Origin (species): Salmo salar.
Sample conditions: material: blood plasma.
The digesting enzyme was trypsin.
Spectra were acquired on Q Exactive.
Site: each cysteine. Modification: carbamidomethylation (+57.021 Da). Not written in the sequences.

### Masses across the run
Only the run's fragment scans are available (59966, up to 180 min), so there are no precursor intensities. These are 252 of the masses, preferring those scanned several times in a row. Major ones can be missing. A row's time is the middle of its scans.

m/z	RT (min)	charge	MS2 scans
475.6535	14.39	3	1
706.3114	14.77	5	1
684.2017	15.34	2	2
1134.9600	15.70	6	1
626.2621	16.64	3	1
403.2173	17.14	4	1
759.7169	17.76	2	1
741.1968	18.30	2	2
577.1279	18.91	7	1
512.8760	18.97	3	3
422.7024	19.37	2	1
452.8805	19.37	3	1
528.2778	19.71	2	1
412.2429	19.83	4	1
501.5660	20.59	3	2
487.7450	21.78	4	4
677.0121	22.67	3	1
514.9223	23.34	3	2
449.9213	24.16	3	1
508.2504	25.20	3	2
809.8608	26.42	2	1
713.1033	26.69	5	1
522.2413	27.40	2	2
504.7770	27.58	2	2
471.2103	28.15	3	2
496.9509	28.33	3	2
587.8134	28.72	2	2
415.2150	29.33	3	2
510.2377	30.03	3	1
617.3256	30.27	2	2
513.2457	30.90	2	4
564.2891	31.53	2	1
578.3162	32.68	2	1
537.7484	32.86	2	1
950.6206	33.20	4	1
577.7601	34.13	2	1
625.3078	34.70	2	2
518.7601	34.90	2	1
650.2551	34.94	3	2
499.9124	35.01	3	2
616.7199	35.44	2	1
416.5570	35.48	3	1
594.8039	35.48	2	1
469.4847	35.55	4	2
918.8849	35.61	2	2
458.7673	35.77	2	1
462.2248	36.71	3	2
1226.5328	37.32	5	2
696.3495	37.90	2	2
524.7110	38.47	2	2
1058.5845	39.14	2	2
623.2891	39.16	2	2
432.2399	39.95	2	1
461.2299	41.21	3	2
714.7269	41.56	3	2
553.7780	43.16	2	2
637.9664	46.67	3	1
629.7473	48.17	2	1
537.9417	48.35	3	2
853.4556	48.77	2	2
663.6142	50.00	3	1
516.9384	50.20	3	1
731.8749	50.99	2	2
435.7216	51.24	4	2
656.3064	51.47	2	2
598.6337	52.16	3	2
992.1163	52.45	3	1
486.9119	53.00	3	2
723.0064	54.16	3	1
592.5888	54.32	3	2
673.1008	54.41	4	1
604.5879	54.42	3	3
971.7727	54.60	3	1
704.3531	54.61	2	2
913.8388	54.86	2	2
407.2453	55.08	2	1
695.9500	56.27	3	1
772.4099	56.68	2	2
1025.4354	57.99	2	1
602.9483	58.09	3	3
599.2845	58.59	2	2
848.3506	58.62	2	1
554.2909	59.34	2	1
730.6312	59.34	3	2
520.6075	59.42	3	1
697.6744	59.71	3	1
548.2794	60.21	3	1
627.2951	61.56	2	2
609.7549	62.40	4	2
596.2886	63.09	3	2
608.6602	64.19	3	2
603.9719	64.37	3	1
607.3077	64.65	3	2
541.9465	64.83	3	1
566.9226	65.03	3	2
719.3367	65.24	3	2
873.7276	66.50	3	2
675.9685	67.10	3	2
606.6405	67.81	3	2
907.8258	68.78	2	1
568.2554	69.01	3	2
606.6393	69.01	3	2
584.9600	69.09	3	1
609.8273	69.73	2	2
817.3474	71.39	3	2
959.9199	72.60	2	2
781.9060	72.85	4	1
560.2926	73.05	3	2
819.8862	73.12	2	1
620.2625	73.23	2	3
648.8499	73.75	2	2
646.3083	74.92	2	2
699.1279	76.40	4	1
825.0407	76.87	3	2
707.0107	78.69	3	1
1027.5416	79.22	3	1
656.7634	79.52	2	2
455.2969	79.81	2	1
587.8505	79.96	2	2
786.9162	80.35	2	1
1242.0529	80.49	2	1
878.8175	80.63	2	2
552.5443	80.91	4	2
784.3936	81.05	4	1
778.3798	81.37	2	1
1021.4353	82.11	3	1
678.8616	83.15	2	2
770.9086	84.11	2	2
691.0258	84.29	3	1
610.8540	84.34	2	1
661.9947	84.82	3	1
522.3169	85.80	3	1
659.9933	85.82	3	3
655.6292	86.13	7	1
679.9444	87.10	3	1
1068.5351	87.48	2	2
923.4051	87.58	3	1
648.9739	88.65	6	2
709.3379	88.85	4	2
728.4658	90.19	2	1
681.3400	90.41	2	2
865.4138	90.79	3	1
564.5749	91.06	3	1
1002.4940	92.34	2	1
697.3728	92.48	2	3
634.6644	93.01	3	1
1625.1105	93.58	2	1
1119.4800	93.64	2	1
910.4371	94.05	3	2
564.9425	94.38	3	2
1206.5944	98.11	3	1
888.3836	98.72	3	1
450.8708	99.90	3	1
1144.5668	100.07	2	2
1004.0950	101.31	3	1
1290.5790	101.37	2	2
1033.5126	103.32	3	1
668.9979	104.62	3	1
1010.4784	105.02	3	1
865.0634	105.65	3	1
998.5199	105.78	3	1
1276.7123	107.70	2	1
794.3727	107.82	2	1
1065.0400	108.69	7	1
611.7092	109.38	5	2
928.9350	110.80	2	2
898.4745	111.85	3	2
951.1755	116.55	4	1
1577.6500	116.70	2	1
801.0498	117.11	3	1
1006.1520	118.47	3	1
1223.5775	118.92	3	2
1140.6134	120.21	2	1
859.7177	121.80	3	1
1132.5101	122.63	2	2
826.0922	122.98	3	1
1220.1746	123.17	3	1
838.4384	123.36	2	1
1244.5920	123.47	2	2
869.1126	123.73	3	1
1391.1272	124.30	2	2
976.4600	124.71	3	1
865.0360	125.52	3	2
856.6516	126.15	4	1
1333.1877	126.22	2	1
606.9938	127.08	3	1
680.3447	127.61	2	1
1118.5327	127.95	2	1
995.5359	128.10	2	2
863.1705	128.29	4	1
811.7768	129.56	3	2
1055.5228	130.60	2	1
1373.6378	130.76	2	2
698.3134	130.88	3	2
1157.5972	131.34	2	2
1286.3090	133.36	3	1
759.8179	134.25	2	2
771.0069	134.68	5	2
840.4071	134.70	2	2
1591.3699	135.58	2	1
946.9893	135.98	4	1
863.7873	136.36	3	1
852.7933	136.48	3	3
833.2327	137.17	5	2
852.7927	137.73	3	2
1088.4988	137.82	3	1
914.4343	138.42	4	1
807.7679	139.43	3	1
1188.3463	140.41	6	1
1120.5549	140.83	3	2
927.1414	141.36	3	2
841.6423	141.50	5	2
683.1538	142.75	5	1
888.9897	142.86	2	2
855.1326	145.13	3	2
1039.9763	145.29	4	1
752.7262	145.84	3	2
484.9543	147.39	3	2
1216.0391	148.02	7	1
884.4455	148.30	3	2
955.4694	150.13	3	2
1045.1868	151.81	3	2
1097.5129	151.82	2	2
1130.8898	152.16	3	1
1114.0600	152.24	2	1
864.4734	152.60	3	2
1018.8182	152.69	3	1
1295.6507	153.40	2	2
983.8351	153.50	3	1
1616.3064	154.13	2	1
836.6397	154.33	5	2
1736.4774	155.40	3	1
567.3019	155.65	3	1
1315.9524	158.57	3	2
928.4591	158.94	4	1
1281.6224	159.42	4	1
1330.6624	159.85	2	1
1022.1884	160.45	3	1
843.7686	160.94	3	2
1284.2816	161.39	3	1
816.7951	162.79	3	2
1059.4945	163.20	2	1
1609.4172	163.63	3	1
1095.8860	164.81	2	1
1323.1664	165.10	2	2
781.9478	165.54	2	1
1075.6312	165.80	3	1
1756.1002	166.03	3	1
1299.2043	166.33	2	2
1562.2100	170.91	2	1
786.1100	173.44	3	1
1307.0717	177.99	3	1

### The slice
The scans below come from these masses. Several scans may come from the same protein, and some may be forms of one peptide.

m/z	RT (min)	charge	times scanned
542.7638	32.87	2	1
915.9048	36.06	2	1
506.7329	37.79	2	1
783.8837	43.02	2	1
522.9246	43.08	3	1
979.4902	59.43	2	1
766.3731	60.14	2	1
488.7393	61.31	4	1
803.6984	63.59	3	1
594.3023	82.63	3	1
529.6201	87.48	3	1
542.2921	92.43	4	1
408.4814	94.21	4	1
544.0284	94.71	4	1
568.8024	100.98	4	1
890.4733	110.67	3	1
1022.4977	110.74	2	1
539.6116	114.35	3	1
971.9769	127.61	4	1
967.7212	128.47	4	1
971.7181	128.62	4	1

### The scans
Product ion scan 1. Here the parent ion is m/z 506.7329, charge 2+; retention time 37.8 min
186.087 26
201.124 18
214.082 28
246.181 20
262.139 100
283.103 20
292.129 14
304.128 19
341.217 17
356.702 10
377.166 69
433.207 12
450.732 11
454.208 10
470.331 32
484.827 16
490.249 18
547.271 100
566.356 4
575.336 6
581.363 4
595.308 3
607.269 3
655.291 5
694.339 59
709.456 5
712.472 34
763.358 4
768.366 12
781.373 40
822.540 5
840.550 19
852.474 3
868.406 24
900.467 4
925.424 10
Interpreted peaks:
  262.139 y2 +DK
  377.166 y3 +D
  490.249 y4 +I
  547.271 y5 +G
  694.339 y6 +F
  781.373 y7 +S
  868.406 y8 +S
  925.424 y9 +G
  763.358 y7-H2O
  454.208 y9-H2O(2+)
  214.082 b3-H2O
  292.129 SFG internal
  433.207 FGID internal
Sequence: SGSSFGIDDK
Estimated probability: 99%
Protein: C3/C5 convertase (LOC106563698, A0A1S3L2E5)

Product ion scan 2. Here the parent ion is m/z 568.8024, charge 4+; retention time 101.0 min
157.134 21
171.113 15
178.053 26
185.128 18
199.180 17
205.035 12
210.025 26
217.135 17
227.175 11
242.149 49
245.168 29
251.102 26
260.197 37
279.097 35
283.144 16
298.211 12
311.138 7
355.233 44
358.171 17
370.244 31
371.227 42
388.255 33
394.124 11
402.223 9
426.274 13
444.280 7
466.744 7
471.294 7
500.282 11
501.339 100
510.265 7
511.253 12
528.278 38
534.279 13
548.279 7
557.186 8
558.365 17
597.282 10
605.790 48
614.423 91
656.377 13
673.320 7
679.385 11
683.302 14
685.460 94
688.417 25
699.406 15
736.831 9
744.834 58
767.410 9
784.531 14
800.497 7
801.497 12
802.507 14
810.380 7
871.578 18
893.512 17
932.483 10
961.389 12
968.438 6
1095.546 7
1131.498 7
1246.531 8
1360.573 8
Interpreted peaks:
  260.197 y2 +LK
  388.255 y3 +Q
  501.339 y4 +I
  614.423 y5 +L
  685.460 y6 +A
  784.531 y7 +V
  358.171 b3 +KND
  528.278 b5 +GI
  656.377 b6 +K
  932.483 b8 +EF
  466.744 b8(2+)
  1095.546 b9 +Y
  548.279 b9(2+)
  605.790 b10(2+) +D
  744.834 b12(2+) +YD
  370.244 y3-H2O
  371.227 y3-NH3
  510.265 b5-H2O
  511.253 b5-NH3
  767.410 b7-H2O
  597.282 b10-NH3(2+)
  500.282 a5
  157.134 AL-CO internal
  171.113 GI internal
  185.128 AL internal
  199.180 LI-CO internal
  227.175 LI internal
  242.149 IQ internal
  251.102 YD-CO internal
  279.097 YD internal
  283.144 FY-CO internal
  298.211 ALI internal
  311.138 FY internal
  355.233 LIQ internal
  394.124 DYD internal
  557.186 YDYD internal
Sequence: KNDGIKEFYDYDVALIQLK
Estimated probability: 99%
Protein: C3/C5 convertase (LOC106563698, A0A1S3L2E5)

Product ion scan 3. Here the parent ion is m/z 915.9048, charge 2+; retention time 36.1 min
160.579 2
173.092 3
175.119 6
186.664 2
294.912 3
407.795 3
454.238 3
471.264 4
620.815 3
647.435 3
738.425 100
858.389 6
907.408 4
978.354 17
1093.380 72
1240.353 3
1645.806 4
Interpreted peaks:
  175.119 y1 +R
  471.264 y5
  738.425 y8 +PGI
  620.815 y12(2+)
  858.389 y17(2+)
  978.354 b9
  1093.380 b10 +D
  454.238 y5-NH3
Sequence: DSGSEDRCADPGIPAGAR
Estimated probability: 90%
Protein: C3/C5 convertase (LOC106563698, A0A1S3L2E5)

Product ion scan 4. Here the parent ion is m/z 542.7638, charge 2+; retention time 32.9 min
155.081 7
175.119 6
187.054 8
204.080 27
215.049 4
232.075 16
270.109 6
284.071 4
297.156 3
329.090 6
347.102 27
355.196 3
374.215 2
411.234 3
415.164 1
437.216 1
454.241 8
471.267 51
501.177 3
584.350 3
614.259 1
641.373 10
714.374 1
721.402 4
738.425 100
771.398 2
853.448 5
Relative to scan 3, the neutral mass is about 746.28 Da lighter. The peaks in common include that scan's y1, y5 and y8. Moved by the same mass: that scan's b9 to 232.075 (b2 here), b10 to 347.102 (b3 here).
Interpreted peaks:
  175.119 y1 +R
  374.215 y4 +AGA
  471.267 y5 +P
  584.350 y6 +I
  641.373 y7 +G
  738.425 y8 +P
  853.448 y9 +D
  232.075 b2 +CA
  347.102 b3 +D
  501.177 b5 +PG
  614.259 b6 +I
  454.241 y5-NH3
  721.402 y8-NH3
  329.090 b3-H2O
  204.080 a2
  155.081 PG internal
  270.109 DPG internal
  297.156 PAGA internal
Sequence: CADPGIPAGAR
Estimated probability: 99%
Protein: C3/C5 convertase (LOC106563698, A0A1S3L2E5)

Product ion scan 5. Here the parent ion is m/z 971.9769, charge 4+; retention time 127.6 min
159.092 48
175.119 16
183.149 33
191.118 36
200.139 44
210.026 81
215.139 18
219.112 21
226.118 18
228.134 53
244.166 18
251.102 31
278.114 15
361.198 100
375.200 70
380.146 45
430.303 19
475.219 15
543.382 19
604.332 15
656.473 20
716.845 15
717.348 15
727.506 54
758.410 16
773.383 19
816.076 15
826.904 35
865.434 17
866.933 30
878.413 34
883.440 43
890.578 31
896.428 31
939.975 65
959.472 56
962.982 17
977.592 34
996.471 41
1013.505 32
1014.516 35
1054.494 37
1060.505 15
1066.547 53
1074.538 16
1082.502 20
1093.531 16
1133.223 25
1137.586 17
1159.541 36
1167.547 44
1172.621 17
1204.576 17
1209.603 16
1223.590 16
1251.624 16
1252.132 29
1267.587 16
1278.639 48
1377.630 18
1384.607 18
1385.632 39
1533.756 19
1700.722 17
Interpreted peaks:
  758.410 y7
  959.472 y10 +GGS
  1204.576 y12 +NM
  1167.547 y31(3+)
  773.383 b6
  826.904 b13(2+)
  883.440 b14(2+) +L
  939.975 b15(2+) +I
  1013.505 b16(2+) +F
  1137.586 b18(2+) +FT
  1223.590 b20(2+) +DG
  816.076 b20(3+)
  200.139 y2-H2O
Sequence: LRNEM[Oxidation]LFMEVHHVLIFFTDGAYNMGGSPENTVAK as its M+1 isotope
Estimated probability: 70%
Next best: LRNEMLFM[Oxidation]EVHHVLIFFTDGAYNMGGSPENTVAK as its M+1 isotope (15%)
Localization is not certain.
Protein: C3/C5 convertase (LOC106563698, A0A1S3L2E5)

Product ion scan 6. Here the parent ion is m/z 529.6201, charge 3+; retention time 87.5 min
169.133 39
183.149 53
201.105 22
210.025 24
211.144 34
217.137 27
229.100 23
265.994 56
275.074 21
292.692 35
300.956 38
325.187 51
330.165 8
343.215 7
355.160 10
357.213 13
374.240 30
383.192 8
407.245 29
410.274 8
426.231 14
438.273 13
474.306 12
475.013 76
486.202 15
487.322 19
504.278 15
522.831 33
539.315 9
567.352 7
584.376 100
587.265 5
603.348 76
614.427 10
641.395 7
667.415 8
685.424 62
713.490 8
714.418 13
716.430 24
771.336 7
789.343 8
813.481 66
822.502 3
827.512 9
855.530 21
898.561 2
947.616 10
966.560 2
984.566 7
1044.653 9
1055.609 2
Interpreted peaks:
  374.240 y3 +NLK
  487.322 y4 +L
  584.376 y5 +P
  292.692 y5(2+)
  685.424 y6 +T
  343.215 y6(2+)
  855.530 y8 +GI
  984.566 y9 +E
  789.343 b8
  357.213 y3-NH3
  567.352 y5-NH3
  667.415 y6-H2O
  966.560 y9-H2O
  486.202 b5-H2O
  771.336 b8-H2O
  325.187 PLN internal
  330.165 TEV internal
  438.273 PLNL internal
Sequence: MAATEVEGITPLNLK
Estimated probability: 99%
Protein: C3/C5 convertase (LOC106563698, A0A1S3L2E5)

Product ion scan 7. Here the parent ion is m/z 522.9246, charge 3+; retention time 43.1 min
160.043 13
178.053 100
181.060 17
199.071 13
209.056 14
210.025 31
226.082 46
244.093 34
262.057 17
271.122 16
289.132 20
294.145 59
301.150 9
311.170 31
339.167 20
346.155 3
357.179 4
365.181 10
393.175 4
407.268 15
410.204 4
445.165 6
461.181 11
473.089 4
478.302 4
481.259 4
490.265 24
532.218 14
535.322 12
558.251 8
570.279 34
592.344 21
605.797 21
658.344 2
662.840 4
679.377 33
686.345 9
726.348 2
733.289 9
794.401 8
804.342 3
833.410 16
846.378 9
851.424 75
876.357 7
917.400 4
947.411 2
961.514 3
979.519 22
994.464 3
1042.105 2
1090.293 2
Interpreted peaks:
  407.268 y3 +LFK
  478.302 y4 +A
  535.322 y5 +G
  592.344 y6 +G
  679.377 y7 +S
  794.401 y8 +D
  851.424 y9 +G
  979.519 y10 +K
  490.265 y10(2+)
  570.279 y11(2+) +C
  605.797 y12(2+) +A
  244.093 b2 +EN
  357.179 b3 +I
  833.410 y9-H2O
  961.514 y10-H2O
  481.259 y10-H2O(2+)
  226.082 b2-H2O
  339.167 b3-H2O
  410.204 b4-H2O
  289.132 CK internal
  301.150 KGD internal
  346.155 CKG internal
  461.181 CKGD internal
Sequence: ENIACKGDSGGALFK
Estimated probability: 99%
Protein: C3/C5 convertase (LOC106563698, A0A1S3L2E5)

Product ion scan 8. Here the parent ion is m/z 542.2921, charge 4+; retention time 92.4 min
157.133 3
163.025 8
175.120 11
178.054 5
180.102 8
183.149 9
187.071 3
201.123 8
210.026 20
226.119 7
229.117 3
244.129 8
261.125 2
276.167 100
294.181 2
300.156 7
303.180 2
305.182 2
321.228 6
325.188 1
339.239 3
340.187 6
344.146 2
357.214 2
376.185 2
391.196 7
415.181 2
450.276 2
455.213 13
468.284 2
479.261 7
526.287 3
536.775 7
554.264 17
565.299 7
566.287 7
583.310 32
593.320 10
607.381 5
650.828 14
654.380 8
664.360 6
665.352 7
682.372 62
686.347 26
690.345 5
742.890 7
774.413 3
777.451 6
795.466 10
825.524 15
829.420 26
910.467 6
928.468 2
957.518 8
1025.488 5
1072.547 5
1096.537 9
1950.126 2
Interpreted peaks:
  175.120 y1 +R
  276.167 y2 +T
  391.196 y3 +D
  554.264 y4 +Y
  829.420 y6 +FK
  957.518 y7 +K
  479.261 y7(2+)
  1072.547 y8 +D
  536.775 y8(2+)
  593.320 y9(2+) +L
  650.828 y10(2+) +D
  686.347 y11(2+) +A
  339.239 b3 +KPL
  468.284 b4 +E
  583.310 b5 +D
  682.372 b6 +V
  795.466 b7 +L
  742.890 b13(2+)
  321.228 b3-H2O
  450.276 b4-H2O
  565.299 b5-H2O
  566.287 b5-NH3
  664.360 b6-H2O
  665.352 b6-NH3
  777.451 b7-H2O
  654.380 a6
  187.071 AD internal
  201.123 DL-CO internal
  229.117 DL internal
  244.129 DK internal
  300.156 LAD internal
  340.187 PLE internal
  344.146 EDV internal
  357.214 LDK internal
  415.181 ADLD internal
  455.213 PLED internal
Sequence: KPLEDVLADLDKFKYDTR
Estimated probability: 99%
Protein: C3/C5 convertase (LOC106563698, A0A1S3L2E5)

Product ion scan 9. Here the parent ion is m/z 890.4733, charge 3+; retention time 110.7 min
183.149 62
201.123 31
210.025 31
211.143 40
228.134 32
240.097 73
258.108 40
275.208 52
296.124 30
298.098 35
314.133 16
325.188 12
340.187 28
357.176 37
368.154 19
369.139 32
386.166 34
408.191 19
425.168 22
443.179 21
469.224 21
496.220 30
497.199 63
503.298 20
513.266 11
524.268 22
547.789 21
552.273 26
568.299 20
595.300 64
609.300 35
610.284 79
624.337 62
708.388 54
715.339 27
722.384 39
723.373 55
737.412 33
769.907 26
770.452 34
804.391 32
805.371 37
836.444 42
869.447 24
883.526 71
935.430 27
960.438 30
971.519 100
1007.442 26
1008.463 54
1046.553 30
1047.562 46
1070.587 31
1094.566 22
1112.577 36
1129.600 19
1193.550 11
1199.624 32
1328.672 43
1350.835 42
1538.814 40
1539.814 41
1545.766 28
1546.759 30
Interpreted peaks:
  275.208 y2 +KK
  624.337 y5 +SFD
  737.412 y6 +I
  971.519 y8 +SF
  1070.587 y9 +V
  1199.624 y10 +E
  1328.672 y11 +E
  1538.814 y13 +PL
  769.907 y13(2+)
  386.166 b3 +QQE
  1129.600 b9
  240.097 b2-NH3
  368.154 b3-H2O
  369.139 b3-NH3
  496.220 b4-H2O
  497.199 b4-NH3
  609.300 b5-H2O
  610.284 b5-NH3
  722.384 b6-H2O
  723.373 b6-NH3
  869.447 b7-H2O
  1112.577 b9-NH3
  183.149 PL-CO internal
  201.123 IS internal
  211.143 PL internal
  258.108 QE internal
  325.188 NPL internal
  340.187 PLE internal
  503.298 LFKN internal
  568.299 PLEEV internal
  1539.814 y13+i
Sequence: QQEQILFKNPLEEVSFISFDKK as its M+2 isotope
Estimated probability: 90%
Protein: C3/C5 convertase (LOC106563698, A0A1S3L2E5)

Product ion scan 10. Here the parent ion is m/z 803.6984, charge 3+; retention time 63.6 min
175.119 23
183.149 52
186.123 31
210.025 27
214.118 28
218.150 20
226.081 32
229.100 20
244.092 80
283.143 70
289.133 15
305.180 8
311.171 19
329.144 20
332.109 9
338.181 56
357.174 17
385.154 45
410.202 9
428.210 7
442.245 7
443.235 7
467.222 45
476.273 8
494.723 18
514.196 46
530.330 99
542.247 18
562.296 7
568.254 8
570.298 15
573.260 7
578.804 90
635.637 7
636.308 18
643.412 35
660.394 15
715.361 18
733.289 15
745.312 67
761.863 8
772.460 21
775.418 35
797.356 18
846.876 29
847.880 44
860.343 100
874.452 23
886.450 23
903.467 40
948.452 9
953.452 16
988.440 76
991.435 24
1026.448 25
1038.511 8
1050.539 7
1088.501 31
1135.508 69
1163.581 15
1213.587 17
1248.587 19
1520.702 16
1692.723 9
Interpreted peaks:
  175.119 y1 +R
  338.181 y2 +Y
  467.222 y3 +E
  745.312 y5 +YD
  860.343 y6 +D
  988.440 y7 +K
  494.723 y7(2+)
  1135.508 y8 +F
  568.254 y8(2+)
  1248.587 y9 +L
  1520.702 y13
  1692.723 y15 +GD
  846.876 y15(2+)
  1026.448 y18(2+) +ACK
  244.092 b2 +EN
  357.174 b3 +I
  428.210 b4 +A
  226.081 b2-H2O
  410.202 b4-H2O
  797.356 precursor-H2O(3+)
Sequence: ENIACKGDSGGALFKDYDEYR as its M+1 isotope
Estimated probability: 99%
Protein: C3/C5 convertase (LOC106563698, A0A1S3L2E5)

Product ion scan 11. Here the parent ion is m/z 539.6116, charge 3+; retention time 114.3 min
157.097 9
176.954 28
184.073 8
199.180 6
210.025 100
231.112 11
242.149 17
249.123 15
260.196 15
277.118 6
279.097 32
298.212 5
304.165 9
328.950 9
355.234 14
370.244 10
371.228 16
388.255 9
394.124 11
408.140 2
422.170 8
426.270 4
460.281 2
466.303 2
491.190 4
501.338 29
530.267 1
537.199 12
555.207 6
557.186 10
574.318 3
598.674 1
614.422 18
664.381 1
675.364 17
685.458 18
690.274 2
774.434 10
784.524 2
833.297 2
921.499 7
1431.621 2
Relative to scan 2, the neutral mass is about 655.37 Da lighter. The peaks in common include scan 2's y2, y3, y4, y5, y6 and y7. Shifted by that mass: scan 2's b8 to 277.118 (b2 here).
Interpreted peaks:
  260.196 y2 +LK
  388.255 y3 +Q
  501.338 y4 +I
  614.422 y5 +L
  685.458 y6 +A
  784.524 y7 +V
  277.118 b2 +EF
  555.207 b4 +YD
  833.297 b6 +YD
  370.244 y3-H2O
  371.228 y3-NH3
  422.170 b3-H2O
  537.199 b4-H2O
  249.123 a2
  298.212 ALI internal
  355.234 LIQ internal
  394.124 DYD internal
  426.270 ALIQ internal
  557.186 YDYD internal
Sequence: EFYDYDVALIQLK
Estimated probability: 99%
Protein: C3/C5 convertase (LOC106563698, A0A1S3L2E5)

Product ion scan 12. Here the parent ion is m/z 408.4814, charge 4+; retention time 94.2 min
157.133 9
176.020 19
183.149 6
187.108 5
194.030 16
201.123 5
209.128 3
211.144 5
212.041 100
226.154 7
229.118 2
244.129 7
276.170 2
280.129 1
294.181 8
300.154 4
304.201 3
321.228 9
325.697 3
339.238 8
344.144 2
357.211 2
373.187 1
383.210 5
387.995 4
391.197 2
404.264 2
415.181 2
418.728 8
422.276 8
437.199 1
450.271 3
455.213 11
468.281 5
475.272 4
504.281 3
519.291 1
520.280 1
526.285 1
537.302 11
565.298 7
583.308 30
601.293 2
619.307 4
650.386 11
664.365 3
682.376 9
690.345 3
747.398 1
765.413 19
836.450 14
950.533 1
Compared with scan 8, the neutral mass is about 535.24 Da lighter. The peaks in common include scan 8's b3, b4, b5 and b6. Shifted by that mass, divided by the ion's charge: that scan's y6 to 294.181 (y2 here), y7 to 422.276 (y3 here), y8 to 537.302 (y4 here), y9(2+) to 325.697 (y5(2+) here), y10(2+) to 383.210 (y6(2+) here).
Interpreted peaks:
  294.181 y2 +FK
  422.276 y3 +K
  537.302 y4 +D
  650.386 y5 +L
  325.697 y5(2+)
  765.413 y6 +D
  383.210 y6(2+)
  836.450 y7 +A
  418.728 y7(2+)
  475.272 y8(2+) +L
  226.154 b2 +KP
  339.238 b3 +L
  468.281 b4 +E
  583.308 b5 +D
  682.376 b6 +V
  276.170 y2-H2O
  404.264 y3-H2O
  519.291 y4-H2O
  520.280 y4-NH3
  747.398 y6-H2O
  209.128 b2-NH3
  321.228 b3-H2O
  450.271 b4-H2O
  565.298 b5-H2O
  664.365 b6-H2O
  183.149 PL-CO internal
  201.123 DL-CO internal
  211.144 PL internal
  229.118 DL internal
  244.129 DK internal
  300.154 LAD internal
  344.144 EDV internal
  357.211 LDK internal
  391.197 DKF internal
  415.181 ADLD internal
  455.213 PLED internal
  504.281 LDKF internal
Sequence: KPLEDVLADLDKFK
Estimated probability: 99%
Protein: C3/C5 convertase (LOC106563698, A0A1S3L2E5)

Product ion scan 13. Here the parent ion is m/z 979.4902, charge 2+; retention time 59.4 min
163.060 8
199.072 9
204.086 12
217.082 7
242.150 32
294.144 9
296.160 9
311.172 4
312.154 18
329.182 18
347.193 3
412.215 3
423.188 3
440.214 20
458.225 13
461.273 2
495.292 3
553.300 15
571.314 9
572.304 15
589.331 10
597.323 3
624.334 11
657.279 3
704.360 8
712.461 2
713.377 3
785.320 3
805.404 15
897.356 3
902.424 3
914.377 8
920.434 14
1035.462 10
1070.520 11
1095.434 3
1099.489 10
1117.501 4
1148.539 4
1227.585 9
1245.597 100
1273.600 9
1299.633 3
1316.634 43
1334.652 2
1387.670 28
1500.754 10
Interpreted peaks:
  461.273 y4
  589.331 y5 +Q
  704.360 y6 +D
  805.404 y7 +T
  920.434 y8 +D
  1035.462 y9 +D
  1148.539 y10 +I
  1245.597 y11 +P
  1316.634 y12 +A
  1387.670 y13 +A
  1500.754 y14 +L
  217.082 b2 +ES
  458.225 b4 +LQ
  571.314 b5 +L
  713.377 b7 +AA
  572.304 y5-NH3
  902.424 y8-H2O
  1227.585 y11-H2O
  199.072 b2-H2O
  312.154 b3-H2O
  440.214 b4-H2O
  553.300 b5-H2O
  624.334 b6-H2O
  242.150 LQ internal
  311.172 SLQ-H2O internal
  329.182 SLQ internal
Sequence: ESLQLAAPIDDTDQEGKK
Estimated probability: 99%
Protein: C3/C5 convertase (LOC106563698, A0A1S3L2E5)

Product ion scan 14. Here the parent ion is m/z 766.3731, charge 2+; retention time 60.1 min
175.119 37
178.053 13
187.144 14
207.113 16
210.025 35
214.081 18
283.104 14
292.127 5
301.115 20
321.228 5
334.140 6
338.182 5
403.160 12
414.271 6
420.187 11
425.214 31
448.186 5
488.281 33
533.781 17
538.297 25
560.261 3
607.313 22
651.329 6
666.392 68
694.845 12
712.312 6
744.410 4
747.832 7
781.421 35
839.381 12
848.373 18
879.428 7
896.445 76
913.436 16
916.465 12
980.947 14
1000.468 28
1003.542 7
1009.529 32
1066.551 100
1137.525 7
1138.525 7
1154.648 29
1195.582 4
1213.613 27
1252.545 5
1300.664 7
Relative to scan 1, this peptide measures about 519.28 Da heavier. Moved by the same mass: scan 1's y2 to 781.421 (y6 here), y3 to 896.445 (y7 here), y4 to 1009.529 (y8 here), y5 to 1066.551 (y9 here), y6 to 1213.613 (y10 here).
Interpreted peaks:
  175.119 y1 +R
  338.182 y2 +Y
  425.214 y3 +S
  538.297 y4 +L
  666.392 y5 +K
  781.421 y6 +D
  896.445 y7 +D
  1009.529 y8 +I
  1066.551 y9 +G
  533.781 y9(2+)
  1213.613 y10 +F
  607.313 y10(2+)
  214.081 b3-H2O
  301.115 b4-H2O
  448.186 b5-H2O
  292.127 SFG internal
Sequence: SGSSFGIDDKLSYR
Estimated probability: 95%
Protein: C3/C5 convertase (LOC106563698, A0A1S3L2E5)

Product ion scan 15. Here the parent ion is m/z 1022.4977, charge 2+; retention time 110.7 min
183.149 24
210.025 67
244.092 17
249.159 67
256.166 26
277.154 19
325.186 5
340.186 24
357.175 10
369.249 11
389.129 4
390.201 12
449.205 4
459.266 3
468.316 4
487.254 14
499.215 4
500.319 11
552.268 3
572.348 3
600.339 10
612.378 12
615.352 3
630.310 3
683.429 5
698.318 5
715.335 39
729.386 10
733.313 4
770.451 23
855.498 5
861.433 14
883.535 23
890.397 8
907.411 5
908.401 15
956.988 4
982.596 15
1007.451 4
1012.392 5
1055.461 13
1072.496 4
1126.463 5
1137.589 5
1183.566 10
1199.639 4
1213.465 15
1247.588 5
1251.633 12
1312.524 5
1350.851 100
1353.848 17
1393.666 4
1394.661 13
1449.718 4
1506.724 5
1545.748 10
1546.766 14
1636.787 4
Interpreted peaks:
  861.433 y7
  1251.633 y10 +DFK
  277.154 b2 +YL
  449.205 b4 +GD
  908.401 b8
  1055.461 b9 +F
  1183.566 b10 +K
  244.092 y2-H2O
  357.175 y3-H2O
  890.397 b8-H2O
  249.159 a2
  340.186 PLE internal
  389.129 GDDT internal
  390.201 LEF internal
  487.254 PLEF internal
  600.339 PLEFL internal
  729.386 PLEFLE internal
Sequence: YLGDDTKDFKPLEFLEN
Estimated probability: 90%
Protein: C3/C5 convertase (LOC106563698, A0A1S3L2E5)

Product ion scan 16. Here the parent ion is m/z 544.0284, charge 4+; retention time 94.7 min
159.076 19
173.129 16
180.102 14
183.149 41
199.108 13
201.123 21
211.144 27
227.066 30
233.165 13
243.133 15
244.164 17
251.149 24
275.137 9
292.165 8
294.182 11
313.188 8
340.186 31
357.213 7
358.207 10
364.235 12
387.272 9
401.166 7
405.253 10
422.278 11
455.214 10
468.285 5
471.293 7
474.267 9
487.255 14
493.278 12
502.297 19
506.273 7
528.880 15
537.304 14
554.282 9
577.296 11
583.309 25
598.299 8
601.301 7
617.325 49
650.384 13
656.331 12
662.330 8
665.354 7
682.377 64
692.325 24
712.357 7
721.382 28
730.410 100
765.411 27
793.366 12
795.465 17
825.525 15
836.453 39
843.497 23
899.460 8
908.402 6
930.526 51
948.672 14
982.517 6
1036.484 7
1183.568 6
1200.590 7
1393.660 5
Interpreted peaks:
  292.165 b2 +KY
  405.253 b3 +L
  577.296 b5 +GD
  692.325 b6 +D
  793.366 b7 +T
  1036.484 b9 +KD
  1183.568 b10 +F
  656.331 b11(2+) +K
  899.460 b15(2+)
  275.137 b2-NH3
Sequence: KYLGDDTKDFKPLEFLEN as its M+1 isotope
Estimated probability: 90%
Protein: C3/C5 convertase (LOC106563698, A0A1S3L2E5)

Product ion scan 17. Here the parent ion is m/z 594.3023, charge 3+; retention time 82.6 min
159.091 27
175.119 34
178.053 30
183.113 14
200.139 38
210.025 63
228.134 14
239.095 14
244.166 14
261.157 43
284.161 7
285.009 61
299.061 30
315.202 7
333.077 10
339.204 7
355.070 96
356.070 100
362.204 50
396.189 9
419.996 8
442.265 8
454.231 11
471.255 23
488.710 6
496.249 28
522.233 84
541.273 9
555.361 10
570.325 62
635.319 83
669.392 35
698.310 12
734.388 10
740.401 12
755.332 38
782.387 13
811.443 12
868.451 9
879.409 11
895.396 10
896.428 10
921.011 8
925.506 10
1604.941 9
Interpreted peaks:
  261.157 y3 +GGK
  362.204 y4 +T
  522.233 y5 +C
  635.319 y6 +L
  782.387 y7 +F
  896.428 y8 +N
  228.134 b2 +NL
  471.255 b4 +KD
  570.325 b5 +V
  669.392 b6 +V
  879.409 y8-NH3
  339.204 b3-NH3
  454.231 b4-NH3
  200.139 a2
  442.265 KDVV internal
Sequence: NLKDVVTDNFLCTGGK
Estimated probability: 99%
Protein: C3/C5 convertase (LOC106563698, A0A1S3L2E5)

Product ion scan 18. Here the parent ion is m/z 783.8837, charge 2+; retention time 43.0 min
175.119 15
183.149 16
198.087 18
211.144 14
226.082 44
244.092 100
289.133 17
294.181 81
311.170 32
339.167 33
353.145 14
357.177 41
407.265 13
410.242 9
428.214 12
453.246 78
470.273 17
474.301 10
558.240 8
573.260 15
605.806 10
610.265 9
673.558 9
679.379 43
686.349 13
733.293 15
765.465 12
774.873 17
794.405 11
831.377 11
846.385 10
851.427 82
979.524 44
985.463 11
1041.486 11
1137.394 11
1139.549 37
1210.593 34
Same neutral mass as scan 7, at another charge and at about the same time. Shared peaks include scan 7's b2, b3, y3, y7, y8, y9, y10 and y12(2+).
Interpreted peaks:
  294.181 y2 +FK
  407.265 y3 +L
  679.379 y7
  794.405 y8 +D
  851.427 y9 +G
  979.524 y10 +K
  1139.549 y11 +C
  1210.593 y12 +A
  605.806 y12(2+)
  244.092 b2 +EN
  357.177 b3 +I
  428.214 b4 +A
  226.082 b2-H2O
  339.167 b3-H2O
  774.873 precursor-H2O(2+)
  289.133 CK internal
Sequence: ENIACKGDSGGALFK
Estimated probability: 99%
Protein: C3/C5 convertase (LOC106563698, A0A1S3L2E5)

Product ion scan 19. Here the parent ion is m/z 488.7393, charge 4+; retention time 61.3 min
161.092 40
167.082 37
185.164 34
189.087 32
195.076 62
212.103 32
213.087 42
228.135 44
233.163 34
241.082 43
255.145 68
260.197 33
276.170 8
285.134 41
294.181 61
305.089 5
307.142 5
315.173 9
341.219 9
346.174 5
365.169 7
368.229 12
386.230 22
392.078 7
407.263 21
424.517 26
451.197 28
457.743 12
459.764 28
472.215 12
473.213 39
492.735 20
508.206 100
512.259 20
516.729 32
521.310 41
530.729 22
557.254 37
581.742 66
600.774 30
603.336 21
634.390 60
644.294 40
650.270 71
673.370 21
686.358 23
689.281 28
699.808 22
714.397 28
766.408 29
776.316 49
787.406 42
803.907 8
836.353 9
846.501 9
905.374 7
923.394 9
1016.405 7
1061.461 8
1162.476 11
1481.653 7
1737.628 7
Interpreted peaks:
  294.181 y2 +FK
  407.263 y3 +L
  521.310 y4 +N
  634.390 y5 +I
  386.230 y6(2+) +H
  459.764 y7(2+) +F
  803.907 y13(2+)
  276.170 y2-H2O
  241.082 b2-NH3
  1016.405 b9-NH3
  508.206 b9-H2O(2+)
  1162.476 b10-H2O
  581.742 b10-H2O(2+)
  650.270 b11-H2O(2+)
  341.219 INL internal
  473.213 NSRD internal
  512.259 FHIN internal
Sequence: QESSENSRDFHINLFK as its M+1 isotope
Estimated probability: 90%
Protein: C3/C5 convertase (LOC106563698, A0A1S3L2E5)

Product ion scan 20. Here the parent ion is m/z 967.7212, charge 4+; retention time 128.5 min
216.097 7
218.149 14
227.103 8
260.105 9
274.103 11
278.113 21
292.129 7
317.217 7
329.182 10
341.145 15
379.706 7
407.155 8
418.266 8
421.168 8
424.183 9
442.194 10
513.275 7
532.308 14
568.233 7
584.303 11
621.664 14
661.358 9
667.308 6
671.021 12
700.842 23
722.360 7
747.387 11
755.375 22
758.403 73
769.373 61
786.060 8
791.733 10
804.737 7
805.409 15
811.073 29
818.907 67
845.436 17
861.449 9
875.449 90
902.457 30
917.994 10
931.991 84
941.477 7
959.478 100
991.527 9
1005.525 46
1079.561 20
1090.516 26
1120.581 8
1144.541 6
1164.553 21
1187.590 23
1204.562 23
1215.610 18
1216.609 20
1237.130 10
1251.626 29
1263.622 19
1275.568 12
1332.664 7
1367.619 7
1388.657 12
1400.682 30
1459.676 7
Interpreted peaks:
  218.149 y2 +AK
  317.217 y3 +V
  418.266 y4 +T
  532.308 y5 +N
  758.403 y7 +PE
  379.706 y7(2+)
  845.436 y8 +S
  902.457 y9 +G
  959.478 y10 +G
  1090.516 y11 +M
  1204.562 y12 +N
  1367.619 y13 +Y
  513.275 b4
  1164.553 b9
  1263.622 b10 +V
  1400.682 b11 +H
  700.842 b11(2+)
  769.373 b12(2+) +H
  818.907 b13(2+) +V
  875.449 b14(2+) +L
  931.991 b15(2+) +I
  621.664 b15(3+)
  1005.525 b16(2+) +F
  791.733 b19(3+) +FTD
  1215.610 b20(2+) +G
  1332.664 b22(2+) +AY
  941.477 y10-H2O
  1120.581 b18-H2O(2+)
  216.097 NT internal
  227.103 PE internal
  274.103 TDG internal
  278.113 YN internal
  292.129 GAY internal
  341.145 PEN internal
  407.155 DGAY internal
  421.168 FTDG internal
  442.194 PENT internal
Sequence: LRNEMLFMEVHHVLIFFTDGAYNMGGSPENTVAK
Estimated probability: 99%
Protein: C3/C5 convertase (LOC106563698, A0A1S3L2E5)

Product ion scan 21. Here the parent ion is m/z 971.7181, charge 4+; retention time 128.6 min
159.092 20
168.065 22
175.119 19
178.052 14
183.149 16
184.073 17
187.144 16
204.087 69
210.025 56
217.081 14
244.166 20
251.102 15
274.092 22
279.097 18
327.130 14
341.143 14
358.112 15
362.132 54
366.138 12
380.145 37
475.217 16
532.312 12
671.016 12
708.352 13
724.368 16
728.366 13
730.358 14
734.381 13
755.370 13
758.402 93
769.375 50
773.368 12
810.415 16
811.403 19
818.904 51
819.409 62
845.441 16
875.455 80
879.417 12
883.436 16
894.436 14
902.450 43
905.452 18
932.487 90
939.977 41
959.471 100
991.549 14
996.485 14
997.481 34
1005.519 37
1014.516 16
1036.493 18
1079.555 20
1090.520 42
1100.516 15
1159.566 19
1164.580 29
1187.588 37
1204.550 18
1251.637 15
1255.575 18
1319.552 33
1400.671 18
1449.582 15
Against scan 20, the neutral mass is about 15.99 Da heavier. Shared peaks include that scan's b13(2+), b14(2+), b16(2+), y5, y7, y8, y9 and y10.
Interpreted peaks:
  532.312 y5
  758.402 y7 +PE
  845.441 y8 +S
  902.450 y9 +G
  959.471 y10 +G
  1400.671 b11
  769.375 b12(2+) +H
  818.904 b13(2+) +V
  875.455 b14(2+) +L
  1005.519 b16(2+) +IF
  341.143 PEN internal
  819.409 b13(2+)+i
Sequence: LRNEMLFMEVHHVLIFFTDGAYNM[Oxidation]GGSPENTVAK
Estimated probability: 85%
Protein: C3/C5 convertase (LOC106563698, A0A1S3L2E5)

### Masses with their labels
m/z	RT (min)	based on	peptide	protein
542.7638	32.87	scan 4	CADPGIPAGAR	C3/C5 convertase (A0A1S3L2E5)
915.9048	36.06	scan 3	DSGSEDRCADPGIPAGAR	C3/C5 convertase (A0A1S3L2E5)
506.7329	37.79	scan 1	SGSSFGIDDK	C3/C5 convertase (A0A1S3L2E5)
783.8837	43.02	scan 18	ENIACKGDSGGALFK	C3/C5 convertase (A0A1S3L2E5)
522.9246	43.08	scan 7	ENIACKGDSGGALFK	C3/C5 convertase (A0A1S3L2E5)
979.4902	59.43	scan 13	ESLQLAAPIDDTDQEGKK	C3/C5 convertase (A0A1S3L2E5)
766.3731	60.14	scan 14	SGSSFGIDDKLSYR	C3/C5 convertase (A0A1S3L2E5)
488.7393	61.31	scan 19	QESSENSRDFHINLFK as its M+1 isotope	C3/C5 convertase (A0A1S3L2E5)
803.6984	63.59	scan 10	ENIACKGDSGGALFKDYDEYR as its M+1 isotope	C3/C5 convertase (A0A1S3L2E5)
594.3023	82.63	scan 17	NLKDVVTDNFLCTGGK	C3/C5 convertase (A0A1S3L2E5)
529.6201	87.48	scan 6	MAATEVEGITPLNLK	C3/C5 convertase (A0A1S3L2E5)
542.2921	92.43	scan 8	KPLEDVLADLDKFKYDTR	C3/C5 convertase (A0A1S3L2E5)
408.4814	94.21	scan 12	KPLEDVLADLDKFK	C3/C5 convertase (A0A1S3L2E5)
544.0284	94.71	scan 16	KYLGDDTKDFKPLEFLEN as its M+1 isotope	C3/C5 convertase (A0A1S3L2E5)
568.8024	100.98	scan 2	KNDGIKEFYDYDVALIQLK	C3/C5 convertase (A0A1S3L2E5)
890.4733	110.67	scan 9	QQEQILFKNPLEEVSFISFDKK as its M+2 isotope	C3/C5 convertase (A0A1S3L2E5)
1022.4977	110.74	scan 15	YLGDDTKDFKPLEFLEN	C3/C5 convertase (A0A1S3L2E5)
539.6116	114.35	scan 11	EFYDYDVALIQLK	C3/C5 convertase (A0A1S3L2E5)
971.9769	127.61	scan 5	LRNEM[Oxidation]LFMEVHHVLIFFTDGAYNMGGSPENTVAK as its M+1 isotope (site uncertain)	C3/C5 convertase (A0A1S3L2E5)
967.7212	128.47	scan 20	LRNEMLFMEVHHVLIFFTDGAYNMGGSPENTVAK	C3/C5 convertase (A0A1S3L2E5)
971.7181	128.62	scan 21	LRNEMLFMEVHHVLIFFTDGAYNM[Oxidation]GGSPENTVAK	C3/C5 convertase (A0A1S3L2E5)

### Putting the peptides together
- Scans 1, 2, 3, 4, 5, 6, 7, 8, 9, 10, 11, 12, 13, 14, 15, 16, 17, 18, 19, 20 and 21: 18 peptides of C3/C5 convertase (LOC106563698, A0A1S3L2E5). These scans cover residues 153-170, 172-185, 235-252, 325-342, 365-398, 560-578, 613-634, 658-685, 690-710, 734-749 and 756-773 of its 773 residues.